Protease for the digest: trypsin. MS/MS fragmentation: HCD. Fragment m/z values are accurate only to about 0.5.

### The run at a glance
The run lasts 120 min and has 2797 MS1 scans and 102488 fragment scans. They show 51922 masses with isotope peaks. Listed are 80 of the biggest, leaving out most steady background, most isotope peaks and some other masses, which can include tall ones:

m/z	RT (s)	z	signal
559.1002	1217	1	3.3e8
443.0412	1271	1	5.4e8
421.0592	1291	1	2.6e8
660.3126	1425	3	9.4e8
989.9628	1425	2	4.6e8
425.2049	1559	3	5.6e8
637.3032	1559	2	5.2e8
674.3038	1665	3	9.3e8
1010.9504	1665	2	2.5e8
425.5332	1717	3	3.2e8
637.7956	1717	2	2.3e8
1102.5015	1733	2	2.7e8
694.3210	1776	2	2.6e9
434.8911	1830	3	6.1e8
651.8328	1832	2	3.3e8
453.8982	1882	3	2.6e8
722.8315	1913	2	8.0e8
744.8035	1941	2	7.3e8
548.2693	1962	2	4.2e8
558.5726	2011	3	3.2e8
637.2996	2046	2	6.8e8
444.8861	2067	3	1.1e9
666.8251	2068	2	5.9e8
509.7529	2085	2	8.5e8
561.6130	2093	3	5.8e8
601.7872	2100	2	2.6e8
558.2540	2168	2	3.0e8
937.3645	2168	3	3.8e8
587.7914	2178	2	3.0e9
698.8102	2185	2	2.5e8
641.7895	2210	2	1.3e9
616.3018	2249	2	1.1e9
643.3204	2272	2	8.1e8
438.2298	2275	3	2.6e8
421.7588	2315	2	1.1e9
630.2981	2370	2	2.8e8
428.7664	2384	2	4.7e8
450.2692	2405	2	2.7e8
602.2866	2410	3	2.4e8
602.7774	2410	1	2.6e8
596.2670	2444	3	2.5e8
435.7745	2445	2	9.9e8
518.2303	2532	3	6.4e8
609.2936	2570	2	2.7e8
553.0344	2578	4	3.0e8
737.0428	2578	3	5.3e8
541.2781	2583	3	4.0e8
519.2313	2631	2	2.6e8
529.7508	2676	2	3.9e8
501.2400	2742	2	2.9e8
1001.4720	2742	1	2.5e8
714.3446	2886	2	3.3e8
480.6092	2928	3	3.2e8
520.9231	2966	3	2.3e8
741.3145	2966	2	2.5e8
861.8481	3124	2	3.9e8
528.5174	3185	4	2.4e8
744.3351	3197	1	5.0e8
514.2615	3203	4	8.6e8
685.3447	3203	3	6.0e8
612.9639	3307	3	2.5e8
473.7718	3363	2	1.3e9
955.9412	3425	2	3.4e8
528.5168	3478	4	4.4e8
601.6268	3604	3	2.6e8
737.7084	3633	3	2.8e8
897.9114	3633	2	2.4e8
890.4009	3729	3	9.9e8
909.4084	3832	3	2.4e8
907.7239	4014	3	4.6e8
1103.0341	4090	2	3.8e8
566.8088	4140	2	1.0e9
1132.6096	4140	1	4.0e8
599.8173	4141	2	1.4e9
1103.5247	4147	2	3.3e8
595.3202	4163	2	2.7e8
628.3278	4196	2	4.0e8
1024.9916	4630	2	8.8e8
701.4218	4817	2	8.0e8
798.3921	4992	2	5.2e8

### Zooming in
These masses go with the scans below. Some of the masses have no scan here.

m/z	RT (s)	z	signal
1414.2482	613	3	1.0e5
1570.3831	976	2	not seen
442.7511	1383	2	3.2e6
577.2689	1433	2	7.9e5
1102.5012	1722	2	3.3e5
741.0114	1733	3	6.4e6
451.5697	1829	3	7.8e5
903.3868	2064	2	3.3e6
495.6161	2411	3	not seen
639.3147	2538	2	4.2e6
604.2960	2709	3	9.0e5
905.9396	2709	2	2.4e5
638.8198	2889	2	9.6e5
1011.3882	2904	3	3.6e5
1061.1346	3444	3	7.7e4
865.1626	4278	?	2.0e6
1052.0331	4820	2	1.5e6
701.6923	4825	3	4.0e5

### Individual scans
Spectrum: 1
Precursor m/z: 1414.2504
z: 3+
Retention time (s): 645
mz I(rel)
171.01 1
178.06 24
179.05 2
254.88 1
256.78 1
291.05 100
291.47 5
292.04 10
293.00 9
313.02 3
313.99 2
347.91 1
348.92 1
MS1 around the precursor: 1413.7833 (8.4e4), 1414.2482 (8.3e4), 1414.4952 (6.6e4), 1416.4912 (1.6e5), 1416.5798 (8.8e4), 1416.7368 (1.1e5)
Peak annotations: no ion series assigned
Putative peptide: no reliable match

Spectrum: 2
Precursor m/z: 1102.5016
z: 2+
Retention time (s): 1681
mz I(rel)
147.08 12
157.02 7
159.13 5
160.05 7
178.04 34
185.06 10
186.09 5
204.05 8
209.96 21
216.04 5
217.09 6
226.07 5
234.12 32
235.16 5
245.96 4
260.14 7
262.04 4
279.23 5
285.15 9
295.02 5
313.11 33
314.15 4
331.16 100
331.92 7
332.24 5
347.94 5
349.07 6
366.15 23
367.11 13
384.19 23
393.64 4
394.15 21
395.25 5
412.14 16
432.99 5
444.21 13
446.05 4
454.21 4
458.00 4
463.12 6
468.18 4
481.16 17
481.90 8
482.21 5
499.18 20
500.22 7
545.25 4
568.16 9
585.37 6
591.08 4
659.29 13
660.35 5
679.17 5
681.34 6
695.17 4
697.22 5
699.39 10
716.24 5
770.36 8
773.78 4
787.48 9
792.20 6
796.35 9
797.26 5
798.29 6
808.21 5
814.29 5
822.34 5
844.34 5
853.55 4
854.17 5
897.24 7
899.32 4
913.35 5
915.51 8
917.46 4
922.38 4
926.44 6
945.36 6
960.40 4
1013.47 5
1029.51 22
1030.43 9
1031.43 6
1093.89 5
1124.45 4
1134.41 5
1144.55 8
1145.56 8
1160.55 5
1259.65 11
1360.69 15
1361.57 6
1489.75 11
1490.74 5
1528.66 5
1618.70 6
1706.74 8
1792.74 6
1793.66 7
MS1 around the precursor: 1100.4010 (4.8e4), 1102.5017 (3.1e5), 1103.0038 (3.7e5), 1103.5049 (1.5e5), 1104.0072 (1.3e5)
Peak annotations: 147.08 y1 +K, 234.12 y2 +S, 331.16 y3 +P, 444.21 y4 +L, 545.25 y5 +T, 659.29 y6 +N, 787.48 y7 +Q, 915.51 y8 +K, 1029.51 y9 +N, 1144.55 y10 +D, 1259.65 y11 +D, 1360.69 y12 +T, 1489.75 y13 +E, 1618.70 y14 +E, 853.55 y15^2 +S, 1792.74 y16 +S, 226.07 b2 +(-17.03)-QN, 313.11 b3 +S, 412.14 b4 +V, 499.18 b5 +S, 844.34 b8 +SEE, 945.36 b9 +T, 216.04 y2-H2O, 217.09 y2-NH3, 770.36 y7-NH3, 295.02 b3-H2O, 394.15 b4-H2O, 481.16 b5-H2O, 568.16 b6-H2O, 697.22 b7-H2O, 1528.66 b14-NH3, 285.15 a3, 384.19 a4, 500.22 b5 M+1, 660.35 y6 M+1, 1030.43 y9 M+1, 1361.57 y12 M+1, 1490.74 y13 M+1, 1793.66 y16 M+1
Putative peptide: (-17.03)-QNSVSSEETDDNKQNTLPSK (high)

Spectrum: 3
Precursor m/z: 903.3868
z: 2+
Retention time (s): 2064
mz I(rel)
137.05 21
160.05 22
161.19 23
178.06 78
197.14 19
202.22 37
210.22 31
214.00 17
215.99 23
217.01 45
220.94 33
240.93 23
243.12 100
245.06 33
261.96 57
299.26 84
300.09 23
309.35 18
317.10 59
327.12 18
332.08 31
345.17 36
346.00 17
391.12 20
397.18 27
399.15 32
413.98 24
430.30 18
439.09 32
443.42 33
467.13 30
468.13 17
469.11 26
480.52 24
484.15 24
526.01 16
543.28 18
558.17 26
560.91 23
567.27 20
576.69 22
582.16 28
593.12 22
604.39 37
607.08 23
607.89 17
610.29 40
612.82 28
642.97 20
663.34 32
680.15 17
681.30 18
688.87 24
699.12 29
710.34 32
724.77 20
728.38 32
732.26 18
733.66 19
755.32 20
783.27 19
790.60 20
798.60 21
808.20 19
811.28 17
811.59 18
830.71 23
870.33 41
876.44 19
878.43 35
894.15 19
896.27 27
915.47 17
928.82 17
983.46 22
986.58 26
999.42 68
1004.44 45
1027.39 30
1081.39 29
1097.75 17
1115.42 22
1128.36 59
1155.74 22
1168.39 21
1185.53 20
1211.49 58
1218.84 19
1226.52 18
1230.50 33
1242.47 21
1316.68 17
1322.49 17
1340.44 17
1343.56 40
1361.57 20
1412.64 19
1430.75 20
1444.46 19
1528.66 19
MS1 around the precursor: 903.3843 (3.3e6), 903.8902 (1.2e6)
Peak annotations: 688.87 y12^2, 317.10 b3 +TSQ, 430.30 b4 +L, 783.27 b7 +TDH, 870.33 b8 +S, 999.42 b9 +E, 1128.36 b10 +E, 1343.56 b12 +TN, 243.12 y2-H2O, 1211.49 b11-H2O, 1412.64 b13-H2O, 1528.66 b14-NH3, 755.32 a7
Putative peptide: TSQLTDHSEETNSDEL (high)

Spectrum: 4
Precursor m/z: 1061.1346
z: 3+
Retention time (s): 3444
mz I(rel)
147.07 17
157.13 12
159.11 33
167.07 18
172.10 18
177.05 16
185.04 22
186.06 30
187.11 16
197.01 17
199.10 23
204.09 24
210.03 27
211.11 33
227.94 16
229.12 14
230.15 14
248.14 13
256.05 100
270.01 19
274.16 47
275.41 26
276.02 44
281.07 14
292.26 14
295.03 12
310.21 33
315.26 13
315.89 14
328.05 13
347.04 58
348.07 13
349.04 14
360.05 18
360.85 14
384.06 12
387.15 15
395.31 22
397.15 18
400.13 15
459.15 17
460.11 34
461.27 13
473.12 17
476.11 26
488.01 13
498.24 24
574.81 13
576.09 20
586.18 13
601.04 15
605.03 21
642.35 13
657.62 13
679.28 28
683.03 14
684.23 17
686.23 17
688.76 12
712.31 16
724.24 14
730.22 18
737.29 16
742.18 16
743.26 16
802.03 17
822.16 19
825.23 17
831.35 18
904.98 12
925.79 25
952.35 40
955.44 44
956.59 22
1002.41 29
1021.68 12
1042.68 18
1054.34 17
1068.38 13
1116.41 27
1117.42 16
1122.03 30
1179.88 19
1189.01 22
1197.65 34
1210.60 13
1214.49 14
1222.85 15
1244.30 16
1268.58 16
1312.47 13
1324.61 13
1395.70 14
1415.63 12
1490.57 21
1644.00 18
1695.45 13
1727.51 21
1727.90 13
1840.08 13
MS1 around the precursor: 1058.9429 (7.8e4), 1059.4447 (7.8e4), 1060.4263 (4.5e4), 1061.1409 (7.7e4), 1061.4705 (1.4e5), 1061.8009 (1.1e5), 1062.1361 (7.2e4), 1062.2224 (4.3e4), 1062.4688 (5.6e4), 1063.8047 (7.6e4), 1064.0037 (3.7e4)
Peak annotations: 147.07 y1 +K, 310.21 y2 +Y, 397.15 y3 +S, 199.10 y3^2, 498.24 y4 +T, 712.31 y6 +DV, 955.44 y9 +GSV, 1197.65 y11 +NK, 1312.47 y12 +N(+0.98), 952.35 y17^2, 1002.41 y18^2 +V, 276.02 b2 +DC(+57.02), 347.04 b3 +A, 460.11 b4 +L, 686.23 b6-H2O, 248.14 a2, 461.27 b4 M+1, 956.59 y9 M+1
Putative peptide: DC(+57.02)ALDEDTC(+57.02)VVIM(+15.99)TETN(+0.98)NKGSVDVTSYK (fairly high) or DC(+57.02)ALDEDTC(+57.02)VVIM(+15.99)TETNN(+0.98)KGSVDVTSYK (very low)

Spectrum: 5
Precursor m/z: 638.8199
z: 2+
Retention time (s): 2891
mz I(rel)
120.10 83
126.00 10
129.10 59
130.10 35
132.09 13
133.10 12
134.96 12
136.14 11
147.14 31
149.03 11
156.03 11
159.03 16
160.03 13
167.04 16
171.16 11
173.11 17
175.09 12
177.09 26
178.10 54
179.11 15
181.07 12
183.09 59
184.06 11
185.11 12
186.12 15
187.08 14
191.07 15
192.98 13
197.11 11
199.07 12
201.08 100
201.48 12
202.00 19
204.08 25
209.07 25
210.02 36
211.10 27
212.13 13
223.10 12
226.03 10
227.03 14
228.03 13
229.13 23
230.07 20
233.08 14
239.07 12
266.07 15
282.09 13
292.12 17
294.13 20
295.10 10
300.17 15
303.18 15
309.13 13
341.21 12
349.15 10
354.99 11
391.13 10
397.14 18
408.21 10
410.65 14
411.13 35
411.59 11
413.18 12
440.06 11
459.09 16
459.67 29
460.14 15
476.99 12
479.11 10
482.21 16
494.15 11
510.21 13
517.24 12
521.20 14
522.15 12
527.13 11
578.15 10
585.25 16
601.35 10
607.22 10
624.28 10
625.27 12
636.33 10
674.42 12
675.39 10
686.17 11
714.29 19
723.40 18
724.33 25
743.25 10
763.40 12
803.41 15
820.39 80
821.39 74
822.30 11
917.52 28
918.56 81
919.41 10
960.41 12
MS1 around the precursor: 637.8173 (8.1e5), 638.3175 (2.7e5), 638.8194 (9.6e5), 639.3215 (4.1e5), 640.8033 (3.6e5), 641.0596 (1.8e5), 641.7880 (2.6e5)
Peak annotations: 147.14 y1 +K, 204.08 y2 +G, 820.39 y7, 411.13 y7^2, 585.25 b4, 714.29 b5 +E, 960.41 b7 +VF, 129.10 y1-H2O, 186.12 y2-H2O, 292.12 a2, 120.10 immonium F
Putative peptide: D(+57.02)FHQEVFLGK (low) or (+57.02)-DFHQEVFLGK (very low) or DFH(+57.02)QEVFLGK (very low)

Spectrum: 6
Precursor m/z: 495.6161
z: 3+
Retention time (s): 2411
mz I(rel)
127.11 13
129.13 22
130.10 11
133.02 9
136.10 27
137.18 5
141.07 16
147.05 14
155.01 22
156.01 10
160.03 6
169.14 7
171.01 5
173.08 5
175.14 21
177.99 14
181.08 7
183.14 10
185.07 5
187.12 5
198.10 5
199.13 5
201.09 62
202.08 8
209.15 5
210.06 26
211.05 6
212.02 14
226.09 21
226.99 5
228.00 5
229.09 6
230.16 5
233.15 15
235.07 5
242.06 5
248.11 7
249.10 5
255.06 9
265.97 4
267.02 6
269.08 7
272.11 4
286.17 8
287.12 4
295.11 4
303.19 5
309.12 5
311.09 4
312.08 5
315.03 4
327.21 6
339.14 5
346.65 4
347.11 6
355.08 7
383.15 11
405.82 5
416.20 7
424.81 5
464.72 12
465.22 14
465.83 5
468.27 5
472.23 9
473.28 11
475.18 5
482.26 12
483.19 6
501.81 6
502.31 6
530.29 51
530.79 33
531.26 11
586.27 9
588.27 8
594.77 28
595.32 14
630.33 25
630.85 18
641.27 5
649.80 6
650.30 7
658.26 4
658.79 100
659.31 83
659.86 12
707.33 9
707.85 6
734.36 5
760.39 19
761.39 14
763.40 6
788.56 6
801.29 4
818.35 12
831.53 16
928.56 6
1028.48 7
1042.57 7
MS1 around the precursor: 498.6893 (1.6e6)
Peak annotations: 175.14 y1 +R, 272.11 y2 +P, 482.26 y4 +PL, 473.28 y8^2, 530.29 y10^2 +GG, 594.77 y11^2 +E, 630.33 y12^2 +A, 658.79 y13^2 +G, 707.33 y14^2 +P, 472.23 y14^3, 169.14 b2 +AP, 226.09 b3 +G, 734.36 b9, 255.06 y2-NH3, 831.53 y7-NH3, 141.07 a2, 198.10 a3, 465.22 b6-H2O or y4-NH3
Putative peptide: APGAEGGPPLRPLPR (high)

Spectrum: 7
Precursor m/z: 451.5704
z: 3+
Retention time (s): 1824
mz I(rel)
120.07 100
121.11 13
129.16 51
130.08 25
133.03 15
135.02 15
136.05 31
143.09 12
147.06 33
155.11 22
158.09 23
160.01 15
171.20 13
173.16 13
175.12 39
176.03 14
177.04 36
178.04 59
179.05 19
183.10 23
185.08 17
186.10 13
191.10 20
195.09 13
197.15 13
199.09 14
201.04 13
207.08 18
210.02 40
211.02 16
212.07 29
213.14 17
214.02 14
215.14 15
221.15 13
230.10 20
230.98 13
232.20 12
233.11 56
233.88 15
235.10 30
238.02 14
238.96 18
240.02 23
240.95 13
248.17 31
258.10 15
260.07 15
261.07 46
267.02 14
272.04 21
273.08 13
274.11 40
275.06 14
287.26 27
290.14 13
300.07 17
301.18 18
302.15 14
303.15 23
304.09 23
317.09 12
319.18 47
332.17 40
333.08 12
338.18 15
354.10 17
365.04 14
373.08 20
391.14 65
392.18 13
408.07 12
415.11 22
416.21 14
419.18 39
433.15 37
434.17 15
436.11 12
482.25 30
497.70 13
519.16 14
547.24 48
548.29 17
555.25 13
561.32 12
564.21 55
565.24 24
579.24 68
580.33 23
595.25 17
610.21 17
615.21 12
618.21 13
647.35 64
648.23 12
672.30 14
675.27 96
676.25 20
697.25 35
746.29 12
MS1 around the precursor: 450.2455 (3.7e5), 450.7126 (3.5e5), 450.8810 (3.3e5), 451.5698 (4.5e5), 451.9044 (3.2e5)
Peak annotations: 147.06 y1 +K, 248.17 y2 +T, 319.18 y3 +A, 482.25 y4 +Y, 579.24 y5 +P, 290.14 y5^2, 419.18 b3 +FRD, 547.24 b4 +Q, 274.11 b4^2, 675.27 b5 +Q, 338.18 b5^2, 230.10 y2-H2O, 301.18 y3-H2O, 391.14 a3, 120.07 immonium F, 136.05 immonium Y, 548.29 b4 M+1, 580.33 y5 M+1, 676.25 b5 M+1
Putative peptide: FRDQQVPYATK (high)

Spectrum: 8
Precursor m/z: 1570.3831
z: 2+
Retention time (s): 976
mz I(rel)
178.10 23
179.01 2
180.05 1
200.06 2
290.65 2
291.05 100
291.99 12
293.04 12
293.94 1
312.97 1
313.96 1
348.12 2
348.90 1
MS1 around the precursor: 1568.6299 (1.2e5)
Peak annotations: no ion series assigned
Putative peptide: unidentified

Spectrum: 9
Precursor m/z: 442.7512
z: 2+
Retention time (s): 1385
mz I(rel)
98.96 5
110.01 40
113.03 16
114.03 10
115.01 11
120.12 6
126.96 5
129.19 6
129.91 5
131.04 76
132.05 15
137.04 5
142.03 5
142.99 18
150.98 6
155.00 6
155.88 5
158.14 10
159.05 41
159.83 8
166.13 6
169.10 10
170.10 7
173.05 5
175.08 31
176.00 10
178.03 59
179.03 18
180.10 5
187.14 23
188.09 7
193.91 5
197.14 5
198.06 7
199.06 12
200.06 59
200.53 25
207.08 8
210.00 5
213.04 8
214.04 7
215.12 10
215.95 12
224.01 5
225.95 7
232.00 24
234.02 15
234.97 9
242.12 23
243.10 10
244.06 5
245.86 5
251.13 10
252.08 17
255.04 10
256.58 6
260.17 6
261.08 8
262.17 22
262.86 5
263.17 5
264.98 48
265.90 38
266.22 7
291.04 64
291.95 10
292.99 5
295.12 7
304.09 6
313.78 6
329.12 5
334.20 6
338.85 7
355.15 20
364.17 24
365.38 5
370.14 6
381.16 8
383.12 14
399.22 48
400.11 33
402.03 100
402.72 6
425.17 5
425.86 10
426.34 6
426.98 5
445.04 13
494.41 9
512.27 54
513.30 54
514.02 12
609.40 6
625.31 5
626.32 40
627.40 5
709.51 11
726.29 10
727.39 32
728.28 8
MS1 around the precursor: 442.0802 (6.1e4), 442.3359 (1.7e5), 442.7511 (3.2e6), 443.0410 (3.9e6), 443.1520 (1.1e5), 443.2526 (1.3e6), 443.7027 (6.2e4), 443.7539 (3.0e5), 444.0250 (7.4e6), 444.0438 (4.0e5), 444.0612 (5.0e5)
Peak annotations: 175.08 y1 +R, 262.17 y2 +S, 399.22 y3 +H, 512.27 y4 +I, 625.31 y5 +L, 726.29 y6 +T, 159.05 b2 +SA, 260.17 b3 +T, 381.16 y3-H2O, 242.12 b3-H2O, 355.15 b4-H2O, 131.04 a2, 110.01 immonium H
Putative peptide: SATLIHSR (high)

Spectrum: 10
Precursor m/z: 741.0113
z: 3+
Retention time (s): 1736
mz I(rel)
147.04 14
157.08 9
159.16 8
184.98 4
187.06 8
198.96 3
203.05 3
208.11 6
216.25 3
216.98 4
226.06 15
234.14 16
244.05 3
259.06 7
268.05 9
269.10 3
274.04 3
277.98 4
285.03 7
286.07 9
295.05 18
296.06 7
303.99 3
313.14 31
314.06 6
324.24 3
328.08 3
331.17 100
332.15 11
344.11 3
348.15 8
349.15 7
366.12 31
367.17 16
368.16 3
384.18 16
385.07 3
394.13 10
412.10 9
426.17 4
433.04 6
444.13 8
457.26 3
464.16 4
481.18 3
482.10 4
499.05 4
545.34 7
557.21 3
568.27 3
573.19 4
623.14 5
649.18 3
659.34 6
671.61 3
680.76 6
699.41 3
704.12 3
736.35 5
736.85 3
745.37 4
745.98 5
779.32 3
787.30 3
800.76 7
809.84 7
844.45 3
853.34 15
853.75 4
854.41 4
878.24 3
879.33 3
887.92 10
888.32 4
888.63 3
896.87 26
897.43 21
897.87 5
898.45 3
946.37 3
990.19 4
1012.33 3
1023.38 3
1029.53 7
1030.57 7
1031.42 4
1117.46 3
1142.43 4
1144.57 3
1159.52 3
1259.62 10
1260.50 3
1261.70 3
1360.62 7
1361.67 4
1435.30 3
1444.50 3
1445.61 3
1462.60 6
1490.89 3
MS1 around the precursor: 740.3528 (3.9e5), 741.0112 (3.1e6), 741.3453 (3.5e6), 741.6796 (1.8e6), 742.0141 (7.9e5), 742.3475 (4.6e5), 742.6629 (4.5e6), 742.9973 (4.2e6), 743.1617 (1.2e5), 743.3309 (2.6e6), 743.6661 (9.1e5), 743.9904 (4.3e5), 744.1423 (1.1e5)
Against scan 2, the neutral mass is about 17.02 Da heavier. The peaks in common include that scan's y4, y5, y6, y9, y10, y11, y12 and y15^2.
Peak annotations: 147.04 y1 +K, 234.14 y2 +S, 331.17 y3 +P, 444.13 y4 +L, 545.34 y5 +T, 659.34 y6 +N, 394.13 y7^2 +Q, 1029.53 y9 +NK, 1144.57 y10 +D, 1259.62 y11 +D, 1360.62 y12 +T, 745.37 y13^2 +E, 809.84 y14^2 +E, 853.34 y15^2 +S, 896.87 y16^2 +S, 887.92 y16-H2O^2, 226.06 b2-NH3, 412.10 b4-NH3, 313.14 b3-NH3 or y3-H2O, 1260.50 y11 M+1, 1361.67 y12 M+1
Putative peptide: QNSVSSEETDDNKQNTLPSK (high)

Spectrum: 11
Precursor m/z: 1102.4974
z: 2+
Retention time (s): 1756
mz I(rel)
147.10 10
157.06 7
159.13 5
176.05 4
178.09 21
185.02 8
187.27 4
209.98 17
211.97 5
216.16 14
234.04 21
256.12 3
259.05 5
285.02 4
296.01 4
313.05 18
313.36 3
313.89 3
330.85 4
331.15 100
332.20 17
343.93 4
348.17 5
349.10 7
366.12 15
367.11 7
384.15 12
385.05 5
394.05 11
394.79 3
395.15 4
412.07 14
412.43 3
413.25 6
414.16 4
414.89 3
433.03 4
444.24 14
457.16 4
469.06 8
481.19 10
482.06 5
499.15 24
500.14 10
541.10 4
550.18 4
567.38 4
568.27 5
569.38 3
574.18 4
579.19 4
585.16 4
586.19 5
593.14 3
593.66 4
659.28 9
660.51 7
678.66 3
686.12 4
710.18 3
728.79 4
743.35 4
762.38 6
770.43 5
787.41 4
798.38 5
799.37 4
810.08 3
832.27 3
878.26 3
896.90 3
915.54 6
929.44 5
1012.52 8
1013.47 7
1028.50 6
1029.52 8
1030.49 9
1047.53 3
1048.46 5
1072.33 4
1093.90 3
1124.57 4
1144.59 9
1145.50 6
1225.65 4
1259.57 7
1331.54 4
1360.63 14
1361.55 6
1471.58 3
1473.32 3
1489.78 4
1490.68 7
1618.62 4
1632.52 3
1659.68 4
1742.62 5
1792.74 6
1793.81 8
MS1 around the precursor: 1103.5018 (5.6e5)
Same precursor as scan 2. Recurring here: that scan's y8, y9, y10, y11, y12, y13, y14 and y16.
Peak annotations: 147.10 y1 +K, 234.04 y2 +S, 331.15 y3 +P, 444.24 y4 +L, 659.28 y6 +NT, 787.41 y7 +Q, 915.54 y8 +K, 1029.52 y9 +N, 1144.59 y10 +D, 1259.57 y11 +D, 1360.63 y12 +T, 1489.78 y13 +E, 1618.62 y14 +E, 1792.74 y16 +SS, 896.90 y16^2, 313.05 b3 +(-17.03)-QNS, 412.07 b4 +V, 499.15 b5 +S, 586.19 b6 +S, 1659.68 b15, 216.16 y2-H2O, 770.43 y7-NH3, 1012.52 y9-NH3, 1471.58 y13-H2O, 296.01 b3-NH3, 394.05 b4-H2O, 481.19 b5-H2O, 568.27 b6-H2O, 1742.62 b16-H2O, 285.02 a3, 384.15 a4, 500.14 b5 M+1, 1145.50 y10 M+1, 1361.55 y12 M+1, 1793.81 y16 M+1
Putative peptide: (-17.03)-QNSVSSEETDDNKQNTLPSK (high)

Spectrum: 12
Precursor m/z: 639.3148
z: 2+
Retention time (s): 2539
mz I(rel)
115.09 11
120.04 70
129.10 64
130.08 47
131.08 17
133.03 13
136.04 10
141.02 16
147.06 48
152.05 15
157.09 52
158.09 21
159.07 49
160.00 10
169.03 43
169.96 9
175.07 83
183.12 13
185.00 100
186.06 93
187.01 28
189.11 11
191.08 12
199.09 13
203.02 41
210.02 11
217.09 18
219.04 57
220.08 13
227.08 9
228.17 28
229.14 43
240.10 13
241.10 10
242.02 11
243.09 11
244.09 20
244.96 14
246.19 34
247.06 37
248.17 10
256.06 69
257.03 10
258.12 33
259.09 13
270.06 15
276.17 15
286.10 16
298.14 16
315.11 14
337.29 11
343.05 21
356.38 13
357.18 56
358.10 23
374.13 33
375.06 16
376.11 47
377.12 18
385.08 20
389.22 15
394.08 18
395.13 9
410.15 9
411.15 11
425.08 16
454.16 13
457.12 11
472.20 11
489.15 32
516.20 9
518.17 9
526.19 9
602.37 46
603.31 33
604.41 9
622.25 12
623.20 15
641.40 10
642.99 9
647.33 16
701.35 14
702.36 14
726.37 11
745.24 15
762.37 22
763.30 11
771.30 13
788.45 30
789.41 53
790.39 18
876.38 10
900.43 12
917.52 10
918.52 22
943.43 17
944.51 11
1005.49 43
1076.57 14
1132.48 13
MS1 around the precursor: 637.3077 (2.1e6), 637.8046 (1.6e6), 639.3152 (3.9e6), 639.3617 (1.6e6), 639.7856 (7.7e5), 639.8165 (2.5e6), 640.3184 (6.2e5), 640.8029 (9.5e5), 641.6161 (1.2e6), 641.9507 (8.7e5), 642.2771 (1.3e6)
Peak annotations: 147.06 y1 +K, 246.19 y2 +V, 374.13 y3 +Q, 489.15 y4 +D, 602.37 y5 +L, 701.35 y6 +V, 788.45 y7 +S, 917.52 y8 +E, 203.02 b2 +DS, 789.41 b8, 129.10 y1-H2O, 228.17 y2-H2O, 185.00 b2-H2O, 256.06 b3-H2O, 343.05 b4-H2O, 175.07 a2, 472.20 b5-H2O or y4-NH3, 771.30 b8-H2O or y7-NH3, 790.39 b8 M+1
Putative peptide: DSASESVLDQVK (high)

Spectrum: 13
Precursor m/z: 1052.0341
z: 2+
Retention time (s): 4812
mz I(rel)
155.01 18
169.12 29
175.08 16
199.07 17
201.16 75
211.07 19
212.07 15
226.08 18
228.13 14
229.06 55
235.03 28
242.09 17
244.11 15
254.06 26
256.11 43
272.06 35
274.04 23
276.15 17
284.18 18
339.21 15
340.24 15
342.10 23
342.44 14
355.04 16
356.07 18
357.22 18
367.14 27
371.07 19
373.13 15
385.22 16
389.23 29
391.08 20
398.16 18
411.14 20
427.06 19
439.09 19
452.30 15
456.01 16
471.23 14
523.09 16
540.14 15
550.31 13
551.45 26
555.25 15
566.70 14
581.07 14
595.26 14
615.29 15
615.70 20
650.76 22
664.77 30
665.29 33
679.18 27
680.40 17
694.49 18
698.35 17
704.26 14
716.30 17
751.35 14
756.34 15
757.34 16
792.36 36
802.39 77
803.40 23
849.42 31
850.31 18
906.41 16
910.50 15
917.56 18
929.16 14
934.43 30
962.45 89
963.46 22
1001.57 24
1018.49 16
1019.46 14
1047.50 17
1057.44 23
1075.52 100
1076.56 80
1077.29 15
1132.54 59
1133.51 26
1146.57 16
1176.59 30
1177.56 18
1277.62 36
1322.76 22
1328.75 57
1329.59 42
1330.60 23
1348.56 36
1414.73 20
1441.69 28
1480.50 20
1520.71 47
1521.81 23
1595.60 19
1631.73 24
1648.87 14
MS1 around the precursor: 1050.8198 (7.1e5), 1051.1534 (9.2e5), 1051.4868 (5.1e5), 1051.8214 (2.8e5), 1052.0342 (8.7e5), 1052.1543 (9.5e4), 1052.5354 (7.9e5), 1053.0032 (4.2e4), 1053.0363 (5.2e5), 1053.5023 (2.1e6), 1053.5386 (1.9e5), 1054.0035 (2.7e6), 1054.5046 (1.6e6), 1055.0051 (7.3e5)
Peak annotations: 235.03 y2 +DT, 391.08 y4 +VG, 910.50 y18^2, 155.01 b2 +GP, 284.18 b3 +E, 679.18 b6 +EEH, 792.36 b7 +L, 849.42 b8 +G, 962.45 b9 +I, 1075.52 b10 +L, 1132.54 b11 +G, 1328.75 b13 +PV, 665.29 b13^2, 1441.69 b14 +I, 373.13 y4-H2O, 757.34 y8-H2O, 1057.44 b10-H2O, 256.11 a3, 385.22 a4, 934.43 a9, 1047.50 a10, 850.31 b8 M+1, 963.46 b9 M+1, 1076.56 b10 M+1, 1133.51 b11 M+1, 1329.59 b13 M+1
Putative peptide: GPEEEHLGILGPVIAAEVGDT (high)

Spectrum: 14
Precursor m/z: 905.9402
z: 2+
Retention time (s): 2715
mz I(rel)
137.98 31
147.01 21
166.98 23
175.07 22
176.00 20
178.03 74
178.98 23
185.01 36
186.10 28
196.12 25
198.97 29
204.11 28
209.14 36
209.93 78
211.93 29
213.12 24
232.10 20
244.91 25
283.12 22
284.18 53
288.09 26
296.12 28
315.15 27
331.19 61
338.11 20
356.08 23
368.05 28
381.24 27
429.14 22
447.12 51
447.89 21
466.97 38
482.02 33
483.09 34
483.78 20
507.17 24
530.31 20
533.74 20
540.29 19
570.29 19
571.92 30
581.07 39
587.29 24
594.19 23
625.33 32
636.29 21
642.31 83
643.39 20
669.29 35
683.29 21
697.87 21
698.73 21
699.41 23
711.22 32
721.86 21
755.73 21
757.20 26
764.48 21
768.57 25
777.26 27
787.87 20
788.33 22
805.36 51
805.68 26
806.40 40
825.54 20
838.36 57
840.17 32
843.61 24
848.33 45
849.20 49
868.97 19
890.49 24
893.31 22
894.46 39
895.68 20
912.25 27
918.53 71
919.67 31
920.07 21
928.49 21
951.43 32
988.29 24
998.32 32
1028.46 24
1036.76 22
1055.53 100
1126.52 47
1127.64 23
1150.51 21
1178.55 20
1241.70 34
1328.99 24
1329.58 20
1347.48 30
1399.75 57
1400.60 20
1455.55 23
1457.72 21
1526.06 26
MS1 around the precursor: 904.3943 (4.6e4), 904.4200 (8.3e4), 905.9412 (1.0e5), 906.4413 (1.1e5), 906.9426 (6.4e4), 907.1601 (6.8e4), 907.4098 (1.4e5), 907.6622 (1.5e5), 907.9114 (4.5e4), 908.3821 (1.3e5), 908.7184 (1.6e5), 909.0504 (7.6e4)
Peak annotations: 175.07 y1 +R, 232.10 y2 +G, 331.19 y3 +V, 642.31 y6 +PVD, 805.36 y7 +Y, 918.53 y8 +I, 1055.53 y9 +H, 1126.52 y10 +A, 1241.70 y11 +D, 1399.75 y13 +AS, 764.48 y14^2 +Q, 848.33 y16^2 +PA, 284.18 b3 +DPA, 483.09 b5 +QA, 570.29 b6 +S, 893.31 b9 +DAH, 447.12 b9^2, 429.14 y4-NH3, 788.33 y7-NH3, 988.29 b10-H2O, 185.01 a2, 643.39 y6 M+1, 919.67 y8 M+1, 1127.64 y10 M+1, 1400.60 y13 M+1
Putative peptide: DPAQASDAHIYPVDVGR (high)

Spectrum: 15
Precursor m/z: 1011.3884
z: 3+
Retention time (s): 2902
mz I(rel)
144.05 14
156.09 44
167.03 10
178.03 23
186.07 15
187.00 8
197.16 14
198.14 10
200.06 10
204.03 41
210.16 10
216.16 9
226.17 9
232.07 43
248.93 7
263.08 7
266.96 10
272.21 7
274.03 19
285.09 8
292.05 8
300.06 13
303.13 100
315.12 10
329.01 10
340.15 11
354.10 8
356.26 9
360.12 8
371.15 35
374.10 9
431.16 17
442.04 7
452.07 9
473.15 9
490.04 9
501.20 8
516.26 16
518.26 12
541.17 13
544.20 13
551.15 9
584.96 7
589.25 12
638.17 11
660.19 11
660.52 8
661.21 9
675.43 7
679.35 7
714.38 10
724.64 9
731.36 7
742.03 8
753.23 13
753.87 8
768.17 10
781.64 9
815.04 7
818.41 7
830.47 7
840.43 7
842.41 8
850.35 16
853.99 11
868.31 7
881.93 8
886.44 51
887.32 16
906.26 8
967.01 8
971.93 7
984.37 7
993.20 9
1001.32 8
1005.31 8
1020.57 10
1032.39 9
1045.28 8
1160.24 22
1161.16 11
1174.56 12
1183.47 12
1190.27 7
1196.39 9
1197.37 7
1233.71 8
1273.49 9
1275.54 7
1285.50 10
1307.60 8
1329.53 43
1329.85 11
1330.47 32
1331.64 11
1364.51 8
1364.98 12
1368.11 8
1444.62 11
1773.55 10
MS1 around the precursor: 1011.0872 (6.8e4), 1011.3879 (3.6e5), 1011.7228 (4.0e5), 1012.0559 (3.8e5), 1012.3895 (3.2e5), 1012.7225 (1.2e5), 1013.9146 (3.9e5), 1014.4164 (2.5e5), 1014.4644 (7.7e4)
Peak annotations: 156.09 y1 +H, 371.15 y3 +SQ, 186.07 y3^2, 518.26 y4 +F, 589.25 y5 +A, 660.19 y6 +A, 886.44 y8 +PE, 1001.32 y9 +D, 1329.53 y12 +PAC(+57.02), 1444.62 y13 +D, 993.20 y18^2, 830.47 y22^3, 232.07 b2 +C(+57.02)A, 303.13 b3 +A, 374.10 b4 +A, 431.16 b5 +G, 544.20 b6 +I, 354.10 y3-NH3, 1032.39 y19-H2O^2, 285.09 b3-H2O, 204.03 a2, 516.26 a6, 501.20 y4-NH3 or y9^2, 887.32 y8 M+1
Putative peptide: C(+57.02)AAAGIC(+57.02)C(+57.02)SPDGC(+57.02)HADPAC(+57.02)DPEAAFSQH (high)

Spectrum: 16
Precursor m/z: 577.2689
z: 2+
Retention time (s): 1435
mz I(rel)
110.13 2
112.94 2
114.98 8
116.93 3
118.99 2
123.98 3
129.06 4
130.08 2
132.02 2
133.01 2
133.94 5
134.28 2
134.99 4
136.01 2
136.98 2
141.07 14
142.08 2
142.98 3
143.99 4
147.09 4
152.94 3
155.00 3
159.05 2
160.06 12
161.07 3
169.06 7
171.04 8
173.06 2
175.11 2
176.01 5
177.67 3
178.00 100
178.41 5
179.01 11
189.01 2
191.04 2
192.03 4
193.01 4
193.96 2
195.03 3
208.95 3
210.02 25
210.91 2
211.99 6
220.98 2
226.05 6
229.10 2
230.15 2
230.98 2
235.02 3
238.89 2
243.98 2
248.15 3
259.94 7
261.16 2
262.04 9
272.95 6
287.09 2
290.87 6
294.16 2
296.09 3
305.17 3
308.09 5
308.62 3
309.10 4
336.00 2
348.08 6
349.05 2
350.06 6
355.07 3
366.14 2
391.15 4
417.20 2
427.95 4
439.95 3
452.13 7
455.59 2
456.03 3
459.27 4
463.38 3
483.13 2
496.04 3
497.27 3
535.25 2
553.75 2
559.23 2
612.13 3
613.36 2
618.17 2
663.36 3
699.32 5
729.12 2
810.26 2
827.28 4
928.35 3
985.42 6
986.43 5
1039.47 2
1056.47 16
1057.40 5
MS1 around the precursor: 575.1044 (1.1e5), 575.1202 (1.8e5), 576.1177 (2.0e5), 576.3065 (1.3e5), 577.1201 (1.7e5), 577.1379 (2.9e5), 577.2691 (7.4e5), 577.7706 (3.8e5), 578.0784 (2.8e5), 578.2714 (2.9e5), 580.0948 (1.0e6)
Peak annotations: 147.09 y1 +K, 248.15 y2 +T, 305.17 y3 +G, 452.13 y4 +F, 699.32 y6 +SC(+57.02), 827.28 y7 +Q, 928.35 y8 +T, 985.42 y9 +G, 1056.47 y10 +A, 169.06 b2 +PA, 226.05 b3 +G, 129.06 y1-H2O, 230.15 y2-H2O, 1039.47 y10-NH3, 141.07 a2, 1057.40 y10 M+1
Putative peptide: PAGTQSC(+57.02)FGTK (high)

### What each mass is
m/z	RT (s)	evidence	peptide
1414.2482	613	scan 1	unknown
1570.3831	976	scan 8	unknown
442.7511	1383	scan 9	SATLIHSR
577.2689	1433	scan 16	PAGTQSC(+57.02)FGTK
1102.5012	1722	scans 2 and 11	(-17.03)-QNSVSSEETDDNKQNTLPSK
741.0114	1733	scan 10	QNSVSSEETDDNKQNTLPSK
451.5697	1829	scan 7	FRDQQVPYATK
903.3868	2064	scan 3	TSQLTDHSEETNSDEL
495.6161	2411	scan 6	APGAEGGPPLRPLPR
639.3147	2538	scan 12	DSASESVLDQVK
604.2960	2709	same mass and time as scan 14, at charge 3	DPAQASDAHIYPVDVGR
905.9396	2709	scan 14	DPAQASDAHIYPVDVGR
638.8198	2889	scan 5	D(+57.02)FHQEVFLGK (site uncertain)
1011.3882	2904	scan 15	C(+57.02)AAAGIC(+57.02)C(+57.02)SPDGC(+57.02)HADPAC(+57.02)DPEAAFSQH
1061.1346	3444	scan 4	DC(+57.02)ALDEDTC(+57.02)VVIM(+15.99)TETN(+0.98)NKGSVDVTSYK (site uncertain)
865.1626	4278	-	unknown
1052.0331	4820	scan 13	GPEEEHLGILGPVIAAEVGDT
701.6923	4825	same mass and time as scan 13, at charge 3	GPEEEHLGILGPVIAAEVGDT